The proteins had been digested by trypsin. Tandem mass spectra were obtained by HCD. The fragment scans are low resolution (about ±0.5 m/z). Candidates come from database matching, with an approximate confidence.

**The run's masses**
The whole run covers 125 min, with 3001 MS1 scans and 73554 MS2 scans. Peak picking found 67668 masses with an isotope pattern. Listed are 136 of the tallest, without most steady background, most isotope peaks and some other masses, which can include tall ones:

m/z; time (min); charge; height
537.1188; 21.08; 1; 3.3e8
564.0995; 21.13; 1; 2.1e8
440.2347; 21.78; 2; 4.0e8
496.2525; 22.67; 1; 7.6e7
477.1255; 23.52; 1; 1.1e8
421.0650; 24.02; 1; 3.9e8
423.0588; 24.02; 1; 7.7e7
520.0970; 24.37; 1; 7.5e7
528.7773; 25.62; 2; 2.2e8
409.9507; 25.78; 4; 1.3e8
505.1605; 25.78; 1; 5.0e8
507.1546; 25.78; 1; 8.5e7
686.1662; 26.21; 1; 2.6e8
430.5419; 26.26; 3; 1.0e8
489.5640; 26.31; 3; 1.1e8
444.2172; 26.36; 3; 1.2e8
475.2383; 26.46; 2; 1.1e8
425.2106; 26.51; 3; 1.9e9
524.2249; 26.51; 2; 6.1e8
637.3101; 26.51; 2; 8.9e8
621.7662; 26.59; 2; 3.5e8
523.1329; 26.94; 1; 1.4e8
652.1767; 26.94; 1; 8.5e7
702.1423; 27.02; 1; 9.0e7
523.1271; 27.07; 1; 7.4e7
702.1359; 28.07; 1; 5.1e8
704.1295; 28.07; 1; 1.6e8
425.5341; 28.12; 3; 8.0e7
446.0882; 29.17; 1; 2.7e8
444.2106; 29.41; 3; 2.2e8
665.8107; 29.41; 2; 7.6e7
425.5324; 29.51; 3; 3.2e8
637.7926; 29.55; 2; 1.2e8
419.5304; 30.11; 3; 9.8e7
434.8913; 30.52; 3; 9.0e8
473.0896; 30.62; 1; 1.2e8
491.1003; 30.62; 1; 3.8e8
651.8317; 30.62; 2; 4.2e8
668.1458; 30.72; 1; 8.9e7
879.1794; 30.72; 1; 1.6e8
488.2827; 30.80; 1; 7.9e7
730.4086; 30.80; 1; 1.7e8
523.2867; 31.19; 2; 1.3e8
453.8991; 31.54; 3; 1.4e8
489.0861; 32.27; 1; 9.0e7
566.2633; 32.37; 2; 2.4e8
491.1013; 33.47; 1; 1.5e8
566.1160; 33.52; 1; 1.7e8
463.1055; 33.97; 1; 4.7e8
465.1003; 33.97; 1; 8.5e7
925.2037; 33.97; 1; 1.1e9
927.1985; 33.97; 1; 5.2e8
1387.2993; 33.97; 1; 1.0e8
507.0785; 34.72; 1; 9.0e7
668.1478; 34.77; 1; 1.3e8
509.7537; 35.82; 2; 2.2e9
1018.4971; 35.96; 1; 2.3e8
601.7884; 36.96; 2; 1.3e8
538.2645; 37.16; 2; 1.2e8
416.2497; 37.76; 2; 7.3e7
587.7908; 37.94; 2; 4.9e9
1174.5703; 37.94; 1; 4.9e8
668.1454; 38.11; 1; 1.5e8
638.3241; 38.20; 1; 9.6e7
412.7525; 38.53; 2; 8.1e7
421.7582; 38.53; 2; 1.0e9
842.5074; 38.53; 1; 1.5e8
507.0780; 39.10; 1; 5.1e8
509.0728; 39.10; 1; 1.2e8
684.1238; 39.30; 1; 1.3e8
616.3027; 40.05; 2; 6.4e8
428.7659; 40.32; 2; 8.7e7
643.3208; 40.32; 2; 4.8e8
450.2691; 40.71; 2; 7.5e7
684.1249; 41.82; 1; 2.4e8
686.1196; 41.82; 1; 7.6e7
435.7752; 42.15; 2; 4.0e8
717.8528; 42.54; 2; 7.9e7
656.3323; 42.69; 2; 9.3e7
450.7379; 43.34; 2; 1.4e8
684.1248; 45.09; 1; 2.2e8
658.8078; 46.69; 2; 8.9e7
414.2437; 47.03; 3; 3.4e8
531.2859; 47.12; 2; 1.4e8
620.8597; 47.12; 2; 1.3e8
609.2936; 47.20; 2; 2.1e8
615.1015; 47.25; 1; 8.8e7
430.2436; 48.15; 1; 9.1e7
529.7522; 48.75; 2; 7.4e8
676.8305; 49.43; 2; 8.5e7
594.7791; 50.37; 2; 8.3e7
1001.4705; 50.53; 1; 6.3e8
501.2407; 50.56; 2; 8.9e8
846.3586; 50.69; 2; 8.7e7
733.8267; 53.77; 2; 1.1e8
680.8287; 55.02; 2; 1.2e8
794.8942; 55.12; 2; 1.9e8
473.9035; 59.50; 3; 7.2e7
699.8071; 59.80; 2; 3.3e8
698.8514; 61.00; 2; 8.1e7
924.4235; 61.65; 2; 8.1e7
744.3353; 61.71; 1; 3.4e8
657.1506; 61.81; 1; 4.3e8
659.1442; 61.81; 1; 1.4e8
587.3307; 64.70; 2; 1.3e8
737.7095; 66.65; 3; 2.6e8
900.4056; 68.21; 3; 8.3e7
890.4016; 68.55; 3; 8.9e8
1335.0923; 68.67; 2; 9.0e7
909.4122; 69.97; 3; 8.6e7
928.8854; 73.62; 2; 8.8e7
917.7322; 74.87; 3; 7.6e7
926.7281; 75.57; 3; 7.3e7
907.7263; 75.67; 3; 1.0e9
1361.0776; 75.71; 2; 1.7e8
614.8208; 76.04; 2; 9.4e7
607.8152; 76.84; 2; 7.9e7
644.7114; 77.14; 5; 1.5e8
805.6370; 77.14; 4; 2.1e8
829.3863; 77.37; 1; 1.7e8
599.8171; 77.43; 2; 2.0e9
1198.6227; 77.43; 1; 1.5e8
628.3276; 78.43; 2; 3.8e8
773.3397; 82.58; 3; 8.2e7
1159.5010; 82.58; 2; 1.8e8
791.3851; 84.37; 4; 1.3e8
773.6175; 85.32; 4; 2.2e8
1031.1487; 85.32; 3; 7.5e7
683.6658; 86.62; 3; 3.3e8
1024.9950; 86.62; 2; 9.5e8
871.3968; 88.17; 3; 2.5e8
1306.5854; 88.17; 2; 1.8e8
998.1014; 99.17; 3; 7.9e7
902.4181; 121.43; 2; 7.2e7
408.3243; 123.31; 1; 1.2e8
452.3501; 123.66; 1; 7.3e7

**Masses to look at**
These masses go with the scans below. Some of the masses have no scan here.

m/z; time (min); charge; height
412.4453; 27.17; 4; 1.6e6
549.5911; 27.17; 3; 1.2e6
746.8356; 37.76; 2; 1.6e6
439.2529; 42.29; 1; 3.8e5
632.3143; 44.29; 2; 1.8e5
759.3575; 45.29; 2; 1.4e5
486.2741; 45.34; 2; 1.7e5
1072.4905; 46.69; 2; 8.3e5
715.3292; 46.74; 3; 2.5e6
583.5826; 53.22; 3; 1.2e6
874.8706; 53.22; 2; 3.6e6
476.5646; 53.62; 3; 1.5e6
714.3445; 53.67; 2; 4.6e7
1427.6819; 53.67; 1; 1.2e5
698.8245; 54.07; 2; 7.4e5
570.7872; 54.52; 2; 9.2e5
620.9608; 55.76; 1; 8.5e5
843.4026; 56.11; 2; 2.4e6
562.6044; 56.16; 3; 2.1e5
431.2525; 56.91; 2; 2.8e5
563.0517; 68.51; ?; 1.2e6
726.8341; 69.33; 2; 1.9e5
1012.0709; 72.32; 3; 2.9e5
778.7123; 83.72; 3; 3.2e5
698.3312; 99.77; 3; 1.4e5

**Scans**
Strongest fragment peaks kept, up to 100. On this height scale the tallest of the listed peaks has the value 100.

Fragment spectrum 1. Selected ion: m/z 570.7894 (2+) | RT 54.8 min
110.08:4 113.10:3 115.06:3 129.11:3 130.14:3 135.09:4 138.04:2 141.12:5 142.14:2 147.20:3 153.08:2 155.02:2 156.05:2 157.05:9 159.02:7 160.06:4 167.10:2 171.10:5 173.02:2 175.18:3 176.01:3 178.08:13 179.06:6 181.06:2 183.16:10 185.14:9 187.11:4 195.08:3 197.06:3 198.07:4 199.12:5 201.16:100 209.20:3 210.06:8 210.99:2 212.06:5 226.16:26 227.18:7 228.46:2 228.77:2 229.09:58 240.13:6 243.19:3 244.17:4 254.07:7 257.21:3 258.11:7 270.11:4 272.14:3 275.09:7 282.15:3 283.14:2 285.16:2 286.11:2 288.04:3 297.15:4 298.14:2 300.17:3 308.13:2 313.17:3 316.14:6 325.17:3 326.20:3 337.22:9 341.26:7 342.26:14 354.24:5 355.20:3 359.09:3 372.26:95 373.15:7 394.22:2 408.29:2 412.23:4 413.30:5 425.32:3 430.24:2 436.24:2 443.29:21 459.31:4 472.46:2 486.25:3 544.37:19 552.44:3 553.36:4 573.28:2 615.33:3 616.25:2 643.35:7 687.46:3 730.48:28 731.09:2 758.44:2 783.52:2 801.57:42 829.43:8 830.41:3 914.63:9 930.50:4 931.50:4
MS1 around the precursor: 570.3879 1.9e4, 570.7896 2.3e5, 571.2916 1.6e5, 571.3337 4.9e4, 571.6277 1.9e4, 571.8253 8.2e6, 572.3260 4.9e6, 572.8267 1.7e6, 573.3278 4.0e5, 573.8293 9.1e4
Call: LPTTLELGHC[Carbamidomethyl] (0.80)
Fragment matches: [(110.08, "immonium H"), (183.16, "a2"), (316.14, "y2"), (413.30, "b4"), (486.25, "y4"), (615.33, "y5"), (829.43, "y7"), (830.41, "y7 isotope"), (930.50, "y8")]

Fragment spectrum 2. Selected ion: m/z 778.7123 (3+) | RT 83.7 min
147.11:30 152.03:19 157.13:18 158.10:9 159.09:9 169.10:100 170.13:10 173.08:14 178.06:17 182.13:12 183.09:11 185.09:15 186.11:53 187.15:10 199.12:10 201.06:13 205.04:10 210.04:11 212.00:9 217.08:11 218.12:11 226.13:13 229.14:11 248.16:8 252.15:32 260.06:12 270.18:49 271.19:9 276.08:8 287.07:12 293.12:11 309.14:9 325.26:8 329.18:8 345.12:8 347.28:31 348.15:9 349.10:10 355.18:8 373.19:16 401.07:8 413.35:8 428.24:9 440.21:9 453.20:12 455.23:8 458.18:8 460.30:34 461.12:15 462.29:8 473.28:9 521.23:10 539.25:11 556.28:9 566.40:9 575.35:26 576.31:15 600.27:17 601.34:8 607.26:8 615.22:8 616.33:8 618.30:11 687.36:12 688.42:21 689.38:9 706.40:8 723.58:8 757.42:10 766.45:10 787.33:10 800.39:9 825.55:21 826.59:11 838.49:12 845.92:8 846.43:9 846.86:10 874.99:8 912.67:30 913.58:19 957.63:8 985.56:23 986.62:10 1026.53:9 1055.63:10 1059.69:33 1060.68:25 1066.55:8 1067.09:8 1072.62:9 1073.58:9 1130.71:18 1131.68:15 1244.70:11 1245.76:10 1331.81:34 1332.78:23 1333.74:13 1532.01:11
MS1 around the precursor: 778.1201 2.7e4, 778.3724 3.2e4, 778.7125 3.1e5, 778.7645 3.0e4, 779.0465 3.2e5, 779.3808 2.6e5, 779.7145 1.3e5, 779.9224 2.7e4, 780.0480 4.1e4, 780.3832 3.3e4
Call: GQPATMGC[Carbamidomethyl]SISNAFSHIDISLK (0.99)
Fragment matches: [(147.11, "y1"), (169.10, "b2-NH3"), (186.11, "b2"), (329.18, "y3-H2O"), (347.28, "y3"), (413.35, "y7^2"), (455.23, "b5"), (460.30, "y4"), (575.35, "y5"), (688.42, "y6"), (689.38, "y6 isotope"), (766.45, "y14^2"), (825.55, "y7"), (826.59, "y7 isotope"), (846.43, "y15^2"), (874.99, "y16^2"), (912.67, "y8"), (913.58, "y8 isotope"), (985.56, "b19-H2O^2 or b10-H2O"), (1026.53, "y19^2"), (1059.69, "y9"), (1060.68, "y9 isotope"), (1130.71, "y10"), (1131.68, "y10 isotope"), (1244.70, "y11"), (1245.76, "y11 isotope"), (1331.81, "y12"), (1332.78, "y12 isotope")]

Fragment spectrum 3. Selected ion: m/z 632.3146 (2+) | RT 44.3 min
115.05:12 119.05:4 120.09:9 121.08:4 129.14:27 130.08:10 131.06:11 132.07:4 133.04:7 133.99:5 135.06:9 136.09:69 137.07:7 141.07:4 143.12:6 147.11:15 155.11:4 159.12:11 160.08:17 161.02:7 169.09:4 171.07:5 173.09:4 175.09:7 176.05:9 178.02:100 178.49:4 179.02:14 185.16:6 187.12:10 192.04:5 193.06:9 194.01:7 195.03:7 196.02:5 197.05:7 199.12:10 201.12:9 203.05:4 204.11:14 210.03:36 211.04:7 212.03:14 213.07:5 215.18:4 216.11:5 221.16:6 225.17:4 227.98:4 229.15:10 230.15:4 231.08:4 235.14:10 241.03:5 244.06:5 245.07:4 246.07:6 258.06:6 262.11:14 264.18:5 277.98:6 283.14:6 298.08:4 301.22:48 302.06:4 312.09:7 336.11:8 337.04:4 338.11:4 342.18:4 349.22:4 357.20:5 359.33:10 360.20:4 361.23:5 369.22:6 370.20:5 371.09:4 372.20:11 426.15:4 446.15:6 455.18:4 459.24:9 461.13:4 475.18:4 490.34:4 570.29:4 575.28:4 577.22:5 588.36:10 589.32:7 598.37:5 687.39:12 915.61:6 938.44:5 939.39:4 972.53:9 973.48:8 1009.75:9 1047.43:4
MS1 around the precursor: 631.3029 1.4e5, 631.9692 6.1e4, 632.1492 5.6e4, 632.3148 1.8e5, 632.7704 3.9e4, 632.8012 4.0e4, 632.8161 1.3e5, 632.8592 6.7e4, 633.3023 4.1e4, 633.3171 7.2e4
Call: AGYGDLVESAPGK (0.99)
Fragment matches: [(129.14, "b2"), (136.09, "immonium Y"), (147.11, "y1"), (187.12, "y2-NH3"), (204.11, "y2"), (264.18, "a3"), (301.22, "y3"), (349.22, "b4"), (372.20, "y4"), (446.15, "b5-H2O"), (459.24, "y5"), (570.29, "y6-H2O"), (577.22, "b6"), (588.36, "y6"), (687.39, "y7"), (972.53, "y10")]

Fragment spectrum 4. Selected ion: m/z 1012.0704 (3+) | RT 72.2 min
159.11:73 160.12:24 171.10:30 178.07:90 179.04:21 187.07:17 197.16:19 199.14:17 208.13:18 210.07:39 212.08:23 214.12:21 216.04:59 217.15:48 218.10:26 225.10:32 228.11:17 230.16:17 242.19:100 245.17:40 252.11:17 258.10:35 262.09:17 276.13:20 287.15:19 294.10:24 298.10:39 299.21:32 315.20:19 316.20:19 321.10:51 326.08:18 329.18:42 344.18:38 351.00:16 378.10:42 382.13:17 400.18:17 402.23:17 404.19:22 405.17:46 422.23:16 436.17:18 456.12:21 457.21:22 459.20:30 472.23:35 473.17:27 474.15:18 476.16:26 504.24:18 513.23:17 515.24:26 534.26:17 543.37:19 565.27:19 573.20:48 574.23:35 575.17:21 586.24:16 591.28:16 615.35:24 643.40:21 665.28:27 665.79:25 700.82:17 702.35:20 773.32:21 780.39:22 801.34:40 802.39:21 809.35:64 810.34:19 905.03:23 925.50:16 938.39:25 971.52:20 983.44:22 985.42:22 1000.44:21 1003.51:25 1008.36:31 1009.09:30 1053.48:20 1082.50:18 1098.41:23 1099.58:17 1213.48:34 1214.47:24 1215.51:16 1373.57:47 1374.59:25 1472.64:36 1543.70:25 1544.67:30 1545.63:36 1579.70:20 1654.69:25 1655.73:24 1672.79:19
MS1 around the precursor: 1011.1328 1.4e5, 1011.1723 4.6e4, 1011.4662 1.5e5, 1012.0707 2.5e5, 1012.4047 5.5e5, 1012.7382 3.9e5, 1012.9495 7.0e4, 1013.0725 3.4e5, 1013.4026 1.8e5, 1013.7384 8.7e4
Call: LQSGAWGC[Carbamidomethyl]C[Carbamidomethyl]PFVQAVC[Carbamidomethyl]C[Carbamidomethyl]EDHVHC[Carbamidomethyl]C[Carbamidomethyl]P (0.98)
Fragment matches: [(159.11, "immonium W"), (214.12, "a2"), (242.19, "b2"), (258.10, "y2-H2O"), (276.13, "y2"), (287.15, "y4^2"), (329.18, "b3"), (405.17, "y6^2"), (436.17, "y3"), (457.21, "b5"), (573.20, "y4"), (591.28, "y14^3"), (615.35, "a6"), (643.40, "b6"), (809.35, "y6"), (810.34, "y6 isotope"), (1008.36, "y16^2"), (1053.48, "y8"), (1213.48, "y9"), (1214.47, "y9 isotope"), (1373.57, "y10"), (1374.59, "y10 isotope"), (1472.64, "y11"), (1543.70, "y12"), (1544.67, "b14-H2O")]

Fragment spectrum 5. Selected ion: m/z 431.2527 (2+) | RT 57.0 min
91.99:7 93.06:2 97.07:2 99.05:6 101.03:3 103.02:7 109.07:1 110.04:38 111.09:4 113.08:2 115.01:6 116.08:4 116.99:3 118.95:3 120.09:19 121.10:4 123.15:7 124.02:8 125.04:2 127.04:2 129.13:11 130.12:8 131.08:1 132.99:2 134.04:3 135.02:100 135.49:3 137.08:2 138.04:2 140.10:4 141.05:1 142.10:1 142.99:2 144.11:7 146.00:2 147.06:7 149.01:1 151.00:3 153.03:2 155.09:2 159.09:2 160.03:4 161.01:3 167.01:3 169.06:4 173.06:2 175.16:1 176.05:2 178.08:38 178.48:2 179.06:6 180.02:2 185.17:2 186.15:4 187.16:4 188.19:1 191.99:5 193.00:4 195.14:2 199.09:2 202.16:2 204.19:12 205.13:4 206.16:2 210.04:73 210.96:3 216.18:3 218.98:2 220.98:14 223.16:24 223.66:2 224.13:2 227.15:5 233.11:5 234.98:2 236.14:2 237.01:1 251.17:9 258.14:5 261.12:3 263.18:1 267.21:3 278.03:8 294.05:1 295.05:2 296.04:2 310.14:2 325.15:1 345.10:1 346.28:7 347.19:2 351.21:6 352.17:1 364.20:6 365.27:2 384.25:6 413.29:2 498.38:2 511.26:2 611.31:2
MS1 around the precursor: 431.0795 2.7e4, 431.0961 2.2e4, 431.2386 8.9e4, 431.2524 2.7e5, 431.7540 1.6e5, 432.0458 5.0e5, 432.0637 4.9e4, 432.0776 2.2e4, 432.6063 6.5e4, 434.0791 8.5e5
Call: HILFFGK (0.95)
Fragment matches: [(120.09, "immonium F"), (129.13, "y1-H2O"), (147.06, "y1"), (186.15, "y2-H2O"), (187.16, "y2-NH3"), (204.19, "y2"), (223.16, "a2"), (233.11, "b2-H2O"), (251.17, "b2"), (346.28, "b3-H2O"), (351.21, "y3"), (352.17, "y3 isotope"), (364.20, "b3"), (365.27, "b3 isotope"), (511.26, "b4")]

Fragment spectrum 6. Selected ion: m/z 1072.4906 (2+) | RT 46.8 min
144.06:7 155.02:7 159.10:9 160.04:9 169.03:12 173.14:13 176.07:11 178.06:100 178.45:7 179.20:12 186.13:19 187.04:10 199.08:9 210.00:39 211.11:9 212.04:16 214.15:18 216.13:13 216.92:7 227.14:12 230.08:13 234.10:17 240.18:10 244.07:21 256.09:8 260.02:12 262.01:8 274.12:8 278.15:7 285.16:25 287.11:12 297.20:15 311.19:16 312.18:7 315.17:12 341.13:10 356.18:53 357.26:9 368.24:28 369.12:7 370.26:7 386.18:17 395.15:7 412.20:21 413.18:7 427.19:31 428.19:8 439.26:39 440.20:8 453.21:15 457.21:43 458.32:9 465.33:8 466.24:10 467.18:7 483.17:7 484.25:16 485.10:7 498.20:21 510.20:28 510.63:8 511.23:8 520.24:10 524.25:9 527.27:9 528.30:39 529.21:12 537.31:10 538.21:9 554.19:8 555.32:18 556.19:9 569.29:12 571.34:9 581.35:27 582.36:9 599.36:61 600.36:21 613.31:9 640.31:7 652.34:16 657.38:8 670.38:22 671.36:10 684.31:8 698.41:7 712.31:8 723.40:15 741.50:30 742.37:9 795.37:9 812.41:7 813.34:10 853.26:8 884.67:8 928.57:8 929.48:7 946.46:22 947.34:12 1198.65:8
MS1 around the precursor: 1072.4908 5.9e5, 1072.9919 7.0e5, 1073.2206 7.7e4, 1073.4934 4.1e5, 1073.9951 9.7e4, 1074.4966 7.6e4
Call: TAAAAAAAAAAEQEPEEAGATGQS (0.99)
Fragment matches: [(155.02, "b2-H2O"), (173.14, "b2"), (216.13, "a3 or y2-H2O"), (234.10, "y2"), (244.07, "b3"), (274.12, "y3-NH3"), (297.20, "b4-H2O"), (315.17, "b4"), (368.24, "b5-H2O"), (369.12, "b5-H2O isotope"), (386.18, "b5"), (439.26, "b6-H2O"), (440.20, "b6-H2O isotope"), (457.21, "b6"), (458.32, "b6 isotope"), (510.20, "b7-H2O"), (520.24, "y6"), (528.30, "b7"), (529.21, "b7 isotope"), (571.34, "a8"), (581.35, "b8-H2O"), (582.36, "b8-H2O isotope"), (599.36, "b8"), (600.36, "b8 isotope"), (652.34, "b9-H2O"), (670.38, "b9"), (671.36, "b9 isotope"), (723.40, "b10-H2O"), (741.50, "b10"), (742.37, "b10 isotope"), (812.41, "b11"), (946.46, "y10"), (947.34, "y10 isotope"), (1198.65, "b14")]

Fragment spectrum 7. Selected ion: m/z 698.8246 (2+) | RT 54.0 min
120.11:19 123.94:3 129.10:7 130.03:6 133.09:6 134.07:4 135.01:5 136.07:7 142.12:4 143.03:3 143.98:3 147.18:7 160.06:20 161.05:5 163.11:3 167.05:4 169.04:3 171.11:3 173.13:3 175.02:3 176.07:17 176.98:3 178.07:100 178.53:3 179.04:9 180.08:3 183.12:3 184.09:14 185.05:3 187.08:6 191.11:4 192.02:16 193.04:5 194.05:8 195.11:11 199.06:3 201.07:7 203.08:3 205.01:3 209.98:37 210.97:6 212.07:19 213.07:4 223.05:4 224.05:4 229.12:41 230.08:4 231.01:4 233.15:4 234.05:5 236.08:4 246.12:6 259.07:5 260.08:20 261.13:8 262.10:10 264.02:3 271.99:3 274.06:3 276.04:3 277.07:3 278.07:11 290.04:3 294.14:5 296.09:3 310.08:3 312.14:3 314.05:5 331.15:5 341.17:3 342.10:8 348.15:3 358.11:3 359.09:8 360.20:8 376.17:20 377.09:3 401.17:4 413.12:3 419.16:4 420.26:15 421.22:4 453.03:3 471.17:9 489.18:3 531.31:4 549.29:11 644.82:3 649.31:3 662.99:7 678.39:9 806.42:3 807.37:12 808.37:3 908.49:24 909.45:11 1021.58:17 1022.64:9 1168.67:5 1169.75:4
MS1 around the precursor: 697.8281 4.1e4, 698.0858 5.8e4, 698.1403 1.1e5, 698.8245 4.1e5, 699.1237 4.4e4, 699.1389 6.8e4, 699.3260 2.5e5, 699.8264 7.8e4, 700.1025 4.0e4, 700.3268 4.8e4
Call: NNFLTEEEC[Carbamidomethyl]IK (0.99)
Fragment matches: [(120.11, "immonium F"), (129.10, "y1-H2O"), (147.18, "y1"), (201.07, "a2"), (212.07, "b2-NH3"), (229.12, "b2"), (260.08, "y2"), (348.15, "a3"), (358.11, "b3-H2O"), (359.09, "b3-NH3"), (376.17, "b3"), (377.09, "b3 isotope"), (420.26, "y3"), (421.22, "y3 isotope"), (471.17, "b4-H2O"), (489.18, "b4"), (531.31, "y4-H2O"), (549.29, "y4"), (678.39, "y5"), (807.37, "y6"), (808.37, "y6 isotope"), (908.49, "y7"), (909.45, "y7 isotope"), (1021.58, "y8"), (1022.64, "y8 isotope"), (1168.67, "y9"), (1169.75, "y9 isotope")]

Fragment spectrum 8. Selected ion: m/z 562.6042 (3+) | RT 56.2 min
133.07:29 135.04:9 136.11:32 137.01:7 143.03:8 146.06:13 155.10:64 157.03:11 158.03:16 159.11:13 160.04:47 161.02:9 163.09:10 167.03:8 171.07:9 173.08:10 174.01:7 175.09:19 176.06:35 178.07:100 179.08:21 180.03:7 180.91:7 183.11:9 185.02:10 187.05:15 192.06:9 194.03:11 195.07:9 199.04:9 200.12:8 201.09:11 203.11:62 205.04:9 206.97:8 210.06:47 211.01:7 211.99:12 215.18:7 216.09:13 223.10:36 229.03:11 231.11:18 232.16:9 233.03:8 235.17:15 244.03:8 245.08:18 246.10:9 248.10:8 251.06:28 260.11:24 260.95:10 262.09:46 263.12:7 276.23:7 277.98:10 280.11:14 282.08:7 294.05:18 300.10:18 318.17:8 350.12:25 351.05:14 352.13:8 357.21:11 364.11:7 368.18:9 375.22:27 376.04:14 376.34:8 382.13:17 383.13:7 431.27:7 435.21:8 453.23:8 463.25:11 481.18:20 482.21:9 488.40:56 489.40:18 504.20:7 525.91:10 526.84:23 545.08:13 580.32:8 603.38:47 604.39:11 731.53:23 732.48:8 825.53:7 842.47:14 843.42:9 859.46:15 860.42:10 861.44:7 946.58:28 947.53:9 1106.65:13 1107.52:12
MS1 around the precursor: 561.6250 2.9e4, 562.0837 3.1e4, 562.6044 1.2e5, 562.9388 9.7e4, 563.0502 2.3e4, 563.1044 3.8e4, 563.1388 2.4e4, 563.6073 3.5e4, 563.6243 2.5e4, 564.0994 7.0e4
Call: VMSYVC[Carbamidomethyl]SQQDILSR (0.99)
Fragment matches: [(136.11, "immonium Y"), (175.09, "y1"), (203.11, "a2"), (231.11, "b2"), (244.03, "y2-H2O"), (262.09, "y2"), (300.10, "b3-H2O"), (318.17, "b3"), (375.22, "y3"), (463.25, "b4-H2O"), (481.18, "b4"), (482.21, "b4 isotope"), (488.40, "y4"), (489.40, "y4 isotope"), (580.32, "b5"), (603.38, "y5"), (604.39, "y5 isotope"), (731.53, "y6"), (732.48, "y6 isotope"), (859.46, "y7"), (860.42, "y7 isotope"), (946.58, "y8"), (947.53, "y8 isotope"), (1106.65, "y9"), (1107.52, "y9 isotope")]

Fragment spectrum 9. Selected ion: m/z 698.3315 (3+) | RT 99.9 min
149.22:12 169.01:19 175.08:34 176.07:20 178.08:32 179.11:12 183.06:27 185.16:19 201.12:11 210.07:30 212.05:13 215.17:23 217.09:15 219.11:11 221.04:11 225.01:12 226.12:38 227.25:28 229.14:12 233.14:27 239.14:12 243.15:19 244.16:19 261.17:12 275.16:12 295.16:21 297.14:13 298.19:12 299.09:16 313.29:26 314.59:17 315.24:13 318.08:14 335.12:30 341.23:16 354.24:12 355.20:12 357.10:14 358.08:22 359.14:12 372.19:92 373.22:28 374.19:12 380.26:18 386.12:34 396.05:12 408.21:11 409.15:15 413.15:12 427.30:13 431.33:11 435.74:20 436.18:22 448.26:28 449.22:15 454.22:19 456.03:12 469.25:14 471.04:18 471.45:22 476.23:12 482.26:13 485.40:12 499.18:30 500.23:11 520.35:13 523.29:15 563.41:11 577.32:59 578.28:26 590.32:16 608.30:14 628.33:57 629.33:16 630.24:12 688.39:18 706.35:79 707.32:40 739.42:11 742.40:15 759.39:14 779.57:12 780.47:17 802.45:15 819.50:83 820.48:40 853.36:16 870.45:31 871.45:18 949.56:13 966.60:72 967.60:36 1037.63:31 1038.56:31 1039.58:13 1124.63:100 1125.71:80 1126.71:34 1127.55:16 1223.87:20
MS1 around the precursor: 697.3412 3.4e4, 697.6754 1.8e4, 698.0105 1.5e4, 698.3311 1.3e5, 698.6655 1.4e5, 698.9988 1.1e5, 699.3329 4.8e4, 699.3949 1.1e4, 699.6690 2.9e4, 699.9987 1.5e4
Call: PAGC[Carbamidomethyl]LENQVSAFLEEIC[Carbamidomethyl]R (0.99)
Fragment matches: [(169.01, "b2"), (175.08, "y1"), (226.12, "b3"), (335.12, "y2"), (386.12, "b4"), (448.26, "y3"), (485.40, "b9^2"), (499.18, "b5"), (500.23, "b5 isotope"), (577.32, "y4"), (578.28, "y4 isotope"), (628.33, "b6"), (629.33, "b6 isotope"), (688.39, "y5-H2O"), (706.35, "y5"), (707.32, "y5 isotope"), (742.40, "b7"), (802.45, "y6-NH3"), (819.50, "y6"), (820.48, "y6 isotope"), (853.36, "b8-NH3"), (870.45, "b8"), (871.45, "b8 isotope"), (966.60, "y7"), (967.60, "y7 isotope"), (1037.63, "y8"), (1124.63, "y9"), (1125.71, "y9 isotope")]

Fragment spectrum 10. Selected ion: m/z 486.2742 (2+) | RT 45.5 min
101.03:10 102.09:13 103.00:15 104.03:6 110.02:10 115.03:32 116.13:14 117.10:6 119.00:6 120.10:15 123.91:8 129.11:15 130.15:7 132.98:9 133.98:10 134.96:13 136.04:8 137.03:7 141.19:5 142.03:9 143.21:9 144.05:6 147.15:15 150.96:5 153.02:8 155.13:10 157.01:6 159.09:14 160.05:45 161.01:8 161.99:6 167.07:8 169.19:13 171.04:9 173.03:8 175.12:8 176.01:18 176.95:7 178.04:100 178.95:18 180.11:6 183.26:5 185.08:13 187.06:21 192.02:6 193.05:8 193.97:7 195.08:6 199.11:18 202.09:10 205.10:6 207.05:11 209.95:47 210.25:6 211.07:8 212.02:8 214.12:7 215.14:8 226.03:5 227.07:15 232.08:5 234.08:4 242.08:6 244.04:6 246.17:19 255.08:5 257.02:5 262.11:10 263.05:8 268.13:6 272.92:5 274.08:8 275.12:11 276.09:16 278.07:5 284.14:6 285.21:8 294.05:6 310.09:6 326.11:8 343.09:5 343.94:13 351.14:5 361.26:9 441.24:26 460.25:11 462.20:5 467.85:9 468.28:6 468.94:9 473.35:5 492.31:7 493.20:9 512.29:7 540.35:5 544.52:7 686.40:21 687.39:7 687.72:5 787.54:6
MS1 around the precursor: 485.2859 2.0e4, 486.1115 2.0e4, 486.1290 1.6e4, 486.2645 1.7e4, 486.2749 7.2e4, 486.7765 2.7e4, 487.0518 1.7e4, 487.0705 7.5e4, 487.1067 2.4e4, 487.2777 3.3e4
Call: VSVPEVDVK (0.90)
Fragment matches: [(129.11, "y1-H2O"), (147.15, "y1"), (159.09, "a2"), (187.06, "b2"), (246.17, "y2"), (268.13, "b3-H2O"), (361.26, "y3"), (460.25, "y4"), (512.29, "b5"), (686.40, "y6"), (687.39, "y6 isotope")]

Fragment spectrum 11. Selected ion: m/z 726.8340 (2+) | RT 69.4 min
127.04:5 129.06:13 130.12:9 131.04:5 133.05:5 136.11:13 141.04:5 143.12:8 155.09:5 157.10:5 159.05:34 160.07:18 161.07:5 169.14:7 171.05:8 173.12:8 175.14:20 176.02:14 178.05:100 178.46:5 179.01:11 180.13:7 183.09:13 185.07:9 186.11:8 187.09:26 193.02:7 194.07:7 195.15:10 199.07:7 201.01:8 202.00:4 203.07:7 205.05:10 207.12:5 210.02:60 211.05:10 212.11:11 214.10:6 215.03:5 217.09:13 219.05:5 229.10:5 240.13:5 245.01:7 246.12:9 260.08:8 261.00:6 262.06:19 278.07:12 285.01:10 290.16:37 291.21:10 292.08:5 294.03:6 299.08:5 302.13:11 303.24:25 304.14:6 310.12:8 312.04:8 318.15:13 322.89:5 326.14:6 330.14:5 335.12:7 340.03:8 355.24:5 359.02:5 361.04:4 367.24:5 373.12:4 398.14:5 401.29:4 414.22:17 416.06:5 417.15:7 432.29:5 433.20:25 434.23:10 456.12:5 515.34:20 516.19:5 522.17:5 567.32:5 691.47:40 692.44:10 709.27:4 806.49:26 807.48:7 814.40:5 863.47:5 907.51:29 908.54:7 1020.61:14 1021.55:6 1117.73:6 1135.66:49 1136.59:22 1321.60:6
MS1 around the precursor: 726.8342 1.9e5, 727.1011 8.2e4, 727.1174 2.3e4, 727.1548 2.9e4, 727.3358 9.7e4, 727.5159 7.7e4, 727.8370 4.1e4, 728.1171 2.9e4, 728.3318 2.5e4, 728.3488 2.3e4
Call: MWDLTDASVVC[Carbamidomethyl]R (0.99)
Fragment matches: [(157.10, "y1-H2O"), (159.05, "immonium W"), (175.14, "y1"), (290.16, "a2"), (318.15, "b2"), (335.12, "y2"), (433.20, "b3"), (515.34, "y4-H2O"), (516.19, "y4-H2O isotope"), (691.47, "y6"), (692.44, "y6 isotope"), (806.49, "y7"), (807.48, "y7 isotope"), (907.51, "y8"), (908.54, "y8 isotope"), (1020.61, "y9"), (1021.55, "y9 isotope"), (1135.66, "y10"), (1136.59, "y10 isotope"), (1321.60, "y11")]

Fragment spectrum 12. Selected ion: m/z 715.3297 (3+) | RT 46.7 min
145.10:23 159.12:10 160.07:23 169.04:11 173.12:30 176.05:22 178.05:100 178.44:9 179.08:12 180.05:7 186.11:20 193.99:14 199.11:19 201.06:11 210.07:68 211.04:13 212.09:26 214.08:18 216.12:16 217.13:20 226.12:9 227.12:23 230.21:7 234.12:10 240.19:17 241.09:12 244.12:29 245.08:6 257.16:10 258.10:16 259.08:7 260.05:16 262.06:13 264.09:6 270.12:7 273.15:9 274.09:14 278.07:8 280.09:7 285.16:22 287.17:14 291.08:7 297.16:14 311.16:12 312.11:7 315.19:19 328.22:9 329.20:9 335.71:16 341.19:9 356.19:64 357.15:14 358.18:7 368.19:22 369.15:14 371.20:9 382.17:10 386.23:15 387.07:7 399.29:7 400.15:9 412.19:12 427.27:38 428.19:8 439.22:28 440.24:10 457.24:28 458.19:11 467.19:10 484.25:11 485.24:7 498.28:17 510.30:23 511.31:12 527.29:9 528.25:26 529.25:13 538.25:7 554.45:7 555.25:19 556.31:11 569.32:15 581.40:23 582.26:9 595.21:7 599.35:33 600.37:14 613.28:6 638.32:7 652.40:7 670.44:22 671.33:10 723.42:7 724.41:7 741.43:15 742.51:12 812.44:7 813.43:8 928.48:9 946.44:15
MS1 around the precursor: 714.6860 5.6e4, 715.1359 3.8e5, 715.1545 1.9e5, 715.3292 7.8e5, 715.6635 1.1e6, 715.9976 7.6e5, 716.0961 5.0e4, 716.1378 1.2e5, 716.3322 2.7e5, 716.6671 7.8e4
The same neutral mass as scan 6, in a different charge state and at about the same time. Recurring here: scan 6's b6, b7, b8, b9, b10, b11, y2 and y10.
Call: TAAAAAAAAAAEQEPEEAGATGQS (0.99)
Fragment matches: [(145.10, "a2"), (173.12, "b2"), (216.12, "a3 or y2-H2O"), (217.13, "y2-NH3"), (226.12, "b3-H2O"), (234.12, "y2"), (244.12, "b3"), (273.15, "y3-H2O"), (274.09, "y3-NH3"), (291.08, "y3"), (297.16, "b4-H2O"), (315.19, "b4"), (368.19, "b5-H2O"), (386.23, "b5"), (439.22, "b6-H2O"), (440.24, "b6-H2O isotope"), (457.24, "b6"), (458.19, "b6 isotope"), (510.30, "b7-H2O"), (528.25, "b7"), (599.35, "b8"), (600.37, "b8 isotope"), (652.40, "b9-H2O"), (670.44, "b9"), (671.33, "b9 isotope"), (723.42, "b10-H2O"), (741.43, "b10"), (812.44, "b11"), (946.44, "y10")]

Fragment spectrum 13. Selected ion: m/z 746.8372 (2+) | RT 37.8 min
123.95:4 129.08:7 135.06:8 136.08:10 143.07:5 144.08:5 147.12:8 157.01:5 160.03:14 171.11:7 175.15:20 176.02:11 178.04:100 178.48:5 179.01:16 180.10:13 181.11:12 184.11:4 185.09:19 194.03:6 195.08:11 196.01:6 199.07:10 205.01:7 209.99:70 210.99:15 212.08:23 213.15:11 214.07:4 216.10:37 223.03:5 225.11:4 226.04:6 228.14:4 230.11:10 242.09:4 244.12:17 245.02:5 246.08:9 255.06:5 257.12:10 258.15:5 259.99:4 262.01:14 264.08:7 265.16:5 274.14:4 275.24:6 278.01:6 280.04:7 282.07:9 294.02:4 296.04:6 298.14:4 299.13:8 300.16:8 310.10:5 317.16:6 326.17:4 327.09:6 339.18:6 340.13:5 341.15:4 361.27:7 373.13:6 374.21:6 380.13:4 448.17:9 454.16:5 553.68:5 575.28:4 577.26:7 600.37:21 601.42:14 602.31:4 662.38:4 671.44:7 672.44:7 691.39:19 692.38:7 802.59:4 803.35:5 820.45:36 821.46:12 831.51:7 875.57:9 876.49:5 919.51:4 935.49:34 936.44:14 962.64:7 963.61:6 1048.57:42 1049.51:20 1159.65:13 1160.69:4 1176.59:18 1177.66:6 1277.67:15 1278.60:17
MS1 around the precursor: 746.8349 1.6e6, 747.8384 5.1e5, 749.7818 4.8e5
Call: SQTQLDENESWR (0.99)
Fragment matches: [(175.15, "y1"), (199.07, "b2-NH3"), (216.10, "b2"), (299.13, "b3-H2O"), (300.16, "b3-NH3"), (317.16, "b3"), (361.27, "y2"), (448.17, "y3"), (577.26, "y4"), (691.39, "y5"), (692.38, "y5 isotope"), (803.35, "y6-NH3"), (820.45, "y6"), (821.46, "y6 isotope"), (935.49, "y7"), (936.44, "y7 isotope"), (1048.57, "y8"), (1049.51, "y8 isotope"), (1159.65, "y9-NH3"), (1160.69, "y9-NH3 isotope"), (1176.59, "y9"), (1177.66, "y9 isotope"), (1277.67, "y10")]

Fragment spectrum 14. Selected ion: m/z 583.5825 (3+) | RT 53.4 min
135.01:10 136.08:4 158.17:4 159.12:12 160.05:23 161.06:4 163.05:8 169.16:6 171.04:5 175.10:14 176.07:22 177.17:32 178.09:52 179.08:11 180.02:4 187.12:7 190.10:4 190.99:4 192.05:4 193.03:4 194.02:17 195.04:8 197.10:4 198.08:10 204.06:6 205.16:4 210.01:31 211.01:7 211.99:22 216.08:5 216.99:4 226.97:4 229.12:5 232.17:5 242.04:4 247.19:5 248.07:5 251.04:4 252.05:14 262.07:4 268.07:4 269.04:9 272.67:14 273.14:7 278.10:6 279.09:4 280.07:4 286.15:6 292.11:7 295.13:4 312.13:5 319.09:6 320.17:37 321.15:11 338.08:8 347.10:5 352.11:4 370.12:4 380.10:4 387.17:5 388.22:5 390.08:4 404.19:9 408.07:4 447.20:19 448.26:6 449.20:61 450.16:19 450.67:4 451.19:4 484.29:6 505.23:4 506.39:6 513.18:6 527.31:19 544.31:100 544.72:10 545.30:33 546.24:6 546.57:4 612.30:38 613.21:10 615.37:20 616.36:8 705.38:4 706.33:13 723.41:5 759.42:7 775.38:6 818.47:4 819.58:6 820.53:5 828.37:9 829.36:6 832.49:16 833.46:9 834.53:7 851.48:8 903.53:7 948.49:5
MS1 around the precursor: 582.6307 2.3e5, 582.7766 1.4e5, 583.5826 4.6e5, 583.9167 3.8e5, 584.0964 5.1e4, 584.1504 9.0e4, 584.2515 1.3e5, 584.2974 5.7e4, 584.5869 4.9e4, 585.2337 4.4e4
Call: [Carbamidomethyl]-FDEYFSAGC[Carbamidomethyl]APGSQR (0.90)
Fragment matches: [(158.17, "y1-NH3"), (175.10, "y1"), (177.17, "a1"), (272.67, "y5^2"), (320.17, "b2"), (388.22, "y7^2"), (447.20, "y4"), (448.26, "y4 isotope"), (449.20, "b3"), (450.16, "b3 isotope"), (527.31, "y5-NH3"), (544.31, "y5"), (612.30, "b4"), (613.21, "b4 isotope"), (615.37, "y6"), (616.36, "y6 isotope"), (706.33, "y13-H2O^2"), (759.42, "b5"), (775.38, "y7"), (828.37, "b6-H2O"), (829.36, "b6-H2O isotope"), (832.49, "y8"), (833.46, "y8 isotope"), (903.53, "y9")]

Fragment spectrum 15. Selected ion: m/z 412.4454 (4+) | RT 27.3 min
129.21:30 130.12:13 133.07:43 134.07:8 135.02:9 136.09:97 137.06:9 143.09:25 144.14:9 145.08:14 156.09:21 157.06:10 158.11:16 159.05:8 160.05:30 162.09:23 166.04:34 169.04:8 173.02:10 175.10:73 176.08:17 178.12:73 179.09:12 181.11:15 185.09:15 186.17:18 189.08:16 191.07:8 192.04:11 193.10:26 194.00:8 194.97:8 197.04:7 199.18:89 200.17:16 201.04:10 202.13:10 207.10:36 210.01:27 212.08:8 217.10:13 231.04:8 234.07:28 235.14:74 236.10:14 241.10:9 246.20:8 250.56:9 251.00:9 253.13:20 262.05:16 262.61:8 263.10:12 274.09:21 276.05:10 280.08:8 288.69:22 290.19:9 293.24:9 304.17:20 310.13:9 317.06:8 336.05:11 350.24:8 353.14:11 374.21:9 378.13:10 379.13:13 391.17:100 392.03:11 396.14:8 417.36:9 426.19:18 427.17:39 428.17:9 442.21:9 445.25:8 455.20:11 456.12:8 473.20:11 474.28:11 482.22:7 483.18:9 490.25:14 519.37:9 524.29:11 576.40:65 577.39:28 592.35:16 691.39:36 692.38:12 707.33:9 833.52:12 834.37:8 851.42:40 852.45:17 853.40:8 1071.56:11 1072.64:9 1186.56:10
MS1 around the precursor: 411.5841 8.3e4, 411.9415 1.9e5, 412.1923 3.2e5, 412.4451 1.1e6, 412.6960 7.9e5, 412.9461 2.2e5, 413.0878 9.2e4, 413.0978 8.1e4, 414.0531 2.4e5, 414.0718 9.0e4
Call: LIPHN[Deamidated]GYC[Carbamidomethyl]DGKSER (0.95)
Fragment matches: [(136.09, "immonium Y"), (158.11, "y1-NH3"), (175.10, "y1"), (199.18, "a2"), (288.69, "b5^2 or y5^2"), (304.17, "y2"), (374.21, "y3-NH3"), (391.17, "y3"), (392.03, "y3 isotope"), (396.14, "y10^3"), (426.19, "y7^2"), (519.37, "y4"), (576.40, "y5 or b5"), (691.39, "y6"), (692.38, "y6 isotope"), (851.42, "y7"), (852.45, "y7 isotope"), (1071.56, "y9 or b9"), (1186.56, "y10")]

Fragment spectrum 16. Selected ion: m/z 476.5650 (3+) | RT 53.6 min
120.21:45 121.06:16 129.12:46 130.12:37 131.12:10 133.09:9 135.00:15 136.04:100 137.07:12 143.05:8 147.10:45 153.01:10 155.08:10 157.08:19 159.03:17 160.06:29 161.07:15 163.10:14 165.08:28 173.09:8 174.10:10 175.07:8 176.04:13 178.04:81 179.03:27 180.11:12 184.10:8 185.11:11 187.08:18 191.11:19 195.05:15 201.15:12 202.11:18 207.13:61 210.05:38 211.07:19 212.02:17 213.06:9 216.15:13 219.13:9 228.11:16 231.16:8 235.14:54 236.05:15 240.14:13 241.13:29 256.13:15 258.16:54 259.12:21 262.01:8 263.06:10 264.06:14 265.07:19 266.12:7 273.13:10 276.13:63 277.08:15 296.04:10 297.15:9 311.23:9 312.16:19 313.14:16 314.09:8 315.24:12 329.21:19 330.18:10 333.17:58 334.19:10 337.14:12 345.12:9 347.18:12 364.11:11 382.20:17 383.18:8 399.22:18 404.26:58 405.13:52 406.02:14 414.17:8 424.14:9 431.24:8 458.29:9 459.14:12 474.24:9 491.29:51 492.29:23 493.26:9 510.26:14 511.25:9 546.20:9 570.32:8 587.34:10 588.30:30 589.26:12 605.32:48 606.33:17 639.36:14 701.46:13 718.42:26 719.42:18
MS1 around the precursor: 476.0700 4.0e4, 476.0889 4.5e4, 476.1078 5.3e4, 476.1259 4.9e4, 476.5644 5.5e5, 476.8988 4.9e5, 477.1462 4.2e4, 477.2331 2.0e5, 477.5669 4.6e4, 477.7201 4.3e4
Call: YAFQEALNSAGEK (0.99)
Fragment matches: [(120.21, "immonium F"), (129.12, "y1-H2O"), (136.04, "immonium Y"), (147.10, "y1"), (207.13, "a2"), (235.14, "b2"), (276.13, "y2"), (315.24, "y3-H2O"), (333.17, "y3"), (382.20, "b3"), (404.26, "y4"), (491.29, "y5"), (510.26, "b4"), (605.32, "y6"), (606.33, "y6 isotope"), (639.36, "b5"), (718.42, "y7")]

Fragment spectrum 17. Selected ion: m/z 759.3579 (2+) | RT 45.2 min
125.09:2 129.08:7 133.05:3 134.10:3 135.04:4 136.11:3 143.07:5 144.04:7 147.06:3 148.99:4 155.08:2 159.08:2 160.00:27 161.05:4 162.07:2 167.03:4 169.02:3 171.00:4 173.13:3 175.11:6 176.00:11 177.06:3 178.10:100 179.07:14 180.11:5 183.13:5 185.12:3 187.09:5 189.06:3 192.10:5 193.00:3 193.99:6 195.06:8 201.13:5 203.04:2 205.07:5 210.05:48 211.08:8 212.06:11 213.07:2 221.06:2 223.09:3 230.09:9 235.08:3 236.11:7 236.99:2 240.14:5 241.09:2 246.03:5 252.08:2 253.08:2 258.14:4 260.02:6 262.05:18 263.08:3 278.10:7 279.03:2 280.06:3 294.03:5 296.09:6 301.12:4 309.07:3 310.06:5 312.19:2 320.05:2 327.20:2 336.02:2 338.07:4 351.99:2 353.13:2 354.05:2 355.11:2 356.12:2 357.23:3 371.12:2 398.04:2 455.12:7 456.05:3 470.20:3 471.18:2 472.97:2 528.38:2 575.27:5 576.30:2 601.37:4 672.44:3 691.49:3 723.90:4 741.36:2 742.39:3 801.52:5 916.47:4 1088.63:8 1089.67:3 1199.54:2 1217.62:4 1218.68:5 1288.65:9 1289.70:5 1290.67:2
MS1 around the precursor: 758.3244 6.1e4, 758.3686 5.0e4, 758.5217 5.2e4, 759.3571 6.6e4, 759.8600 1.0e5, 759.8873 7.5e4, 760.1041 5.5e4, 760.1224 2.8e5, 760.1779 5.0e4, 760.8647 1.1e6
Call: TQAEGDDEAALLER (0.90)
Fragment matches: [(175.11, "y1"), (212.06, "b2-H2O"), (230.09, "b2"), (301.12, "b3"), (470.20, "b5-NH3"), (601.37, "y5"), (672.44, "y6"), (801.52, "y7"), (916.47, "y8"), (1088.63, "y10"), (1089.67, "y10 isotope"), (1199.54, "y11-H2O"), (1217.62, "y11"), (1288.65, "y12"), (1289.70, "y12 isotope")]

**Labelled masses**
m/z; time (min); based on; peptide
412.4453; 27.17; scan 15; LIPHN[Deamidated]GYC[Carbamidomethyl]DGKSER
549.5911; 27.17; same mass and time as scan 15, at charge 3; LIPHN[Deamidated]GYC[Carbamidomethyl]DGKSER
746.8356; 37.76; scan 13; SQTQLDENESWR
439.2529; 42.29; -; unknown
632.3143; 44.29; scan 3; AGYGDLVESAPGK
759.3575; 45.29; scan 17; TQAEGDDEAALLER
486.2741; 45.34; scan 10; VSVPEVDVK
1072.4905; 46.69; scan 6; TAAAAAAAAAAEQEPEEAGATGQS
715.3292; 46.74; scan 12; TAAAAAAAAAAEQEPEEAGATGQS
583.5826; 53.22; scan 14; [Carbamidomethyl]-FDEYFSAGC[Carbamidomethyl]APGSQR
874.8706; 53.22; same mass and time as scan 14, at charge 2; [Carbamidomethyl]-FDEYFSAGC[Carbamidomethyl]APGSQR
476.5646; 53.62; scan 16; YAFQEALNSAGEK
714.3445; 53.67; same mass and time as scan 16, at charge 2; YAFQEALNSAGEK
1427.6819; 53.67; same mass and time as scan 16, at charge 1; YAFQEALNSAGEK
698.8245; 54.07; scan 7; NNFLTEEEC[Carbamidomethyl]IK
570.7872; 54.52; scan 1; LPTTLELGHC[Carbamidomethyl] (uncertain)
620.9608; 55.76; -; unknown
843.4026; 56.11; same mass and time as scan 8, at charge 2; VMSYVC[Carbamidomethyl]SQQDILSR
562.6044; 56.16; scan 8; VMSYVC[Carbamidomethyl]SQQDILSR
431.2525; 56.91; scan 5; HILFFGK
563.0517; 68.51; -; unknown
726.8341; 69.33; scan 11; MWDLTDASVVC[Carbamidomethyl]R
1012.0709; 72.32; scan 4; LQSGAWGC[Carbamidomethyl]C[Carbamidomethyl]PFVQAVC[Carbamidomethyl]C[Carbamidomethyl]EDHVHC[Carbamidomethyl]C[Carbamidomethyl]P
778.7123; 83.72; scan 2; GQPATMGC[Carbamidomethyl]SISNAFSHIDISLK
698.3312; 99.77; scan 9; PAGC[Carbamidomethyl]LENQVSAFLEEIC[Carbamidomethyl]R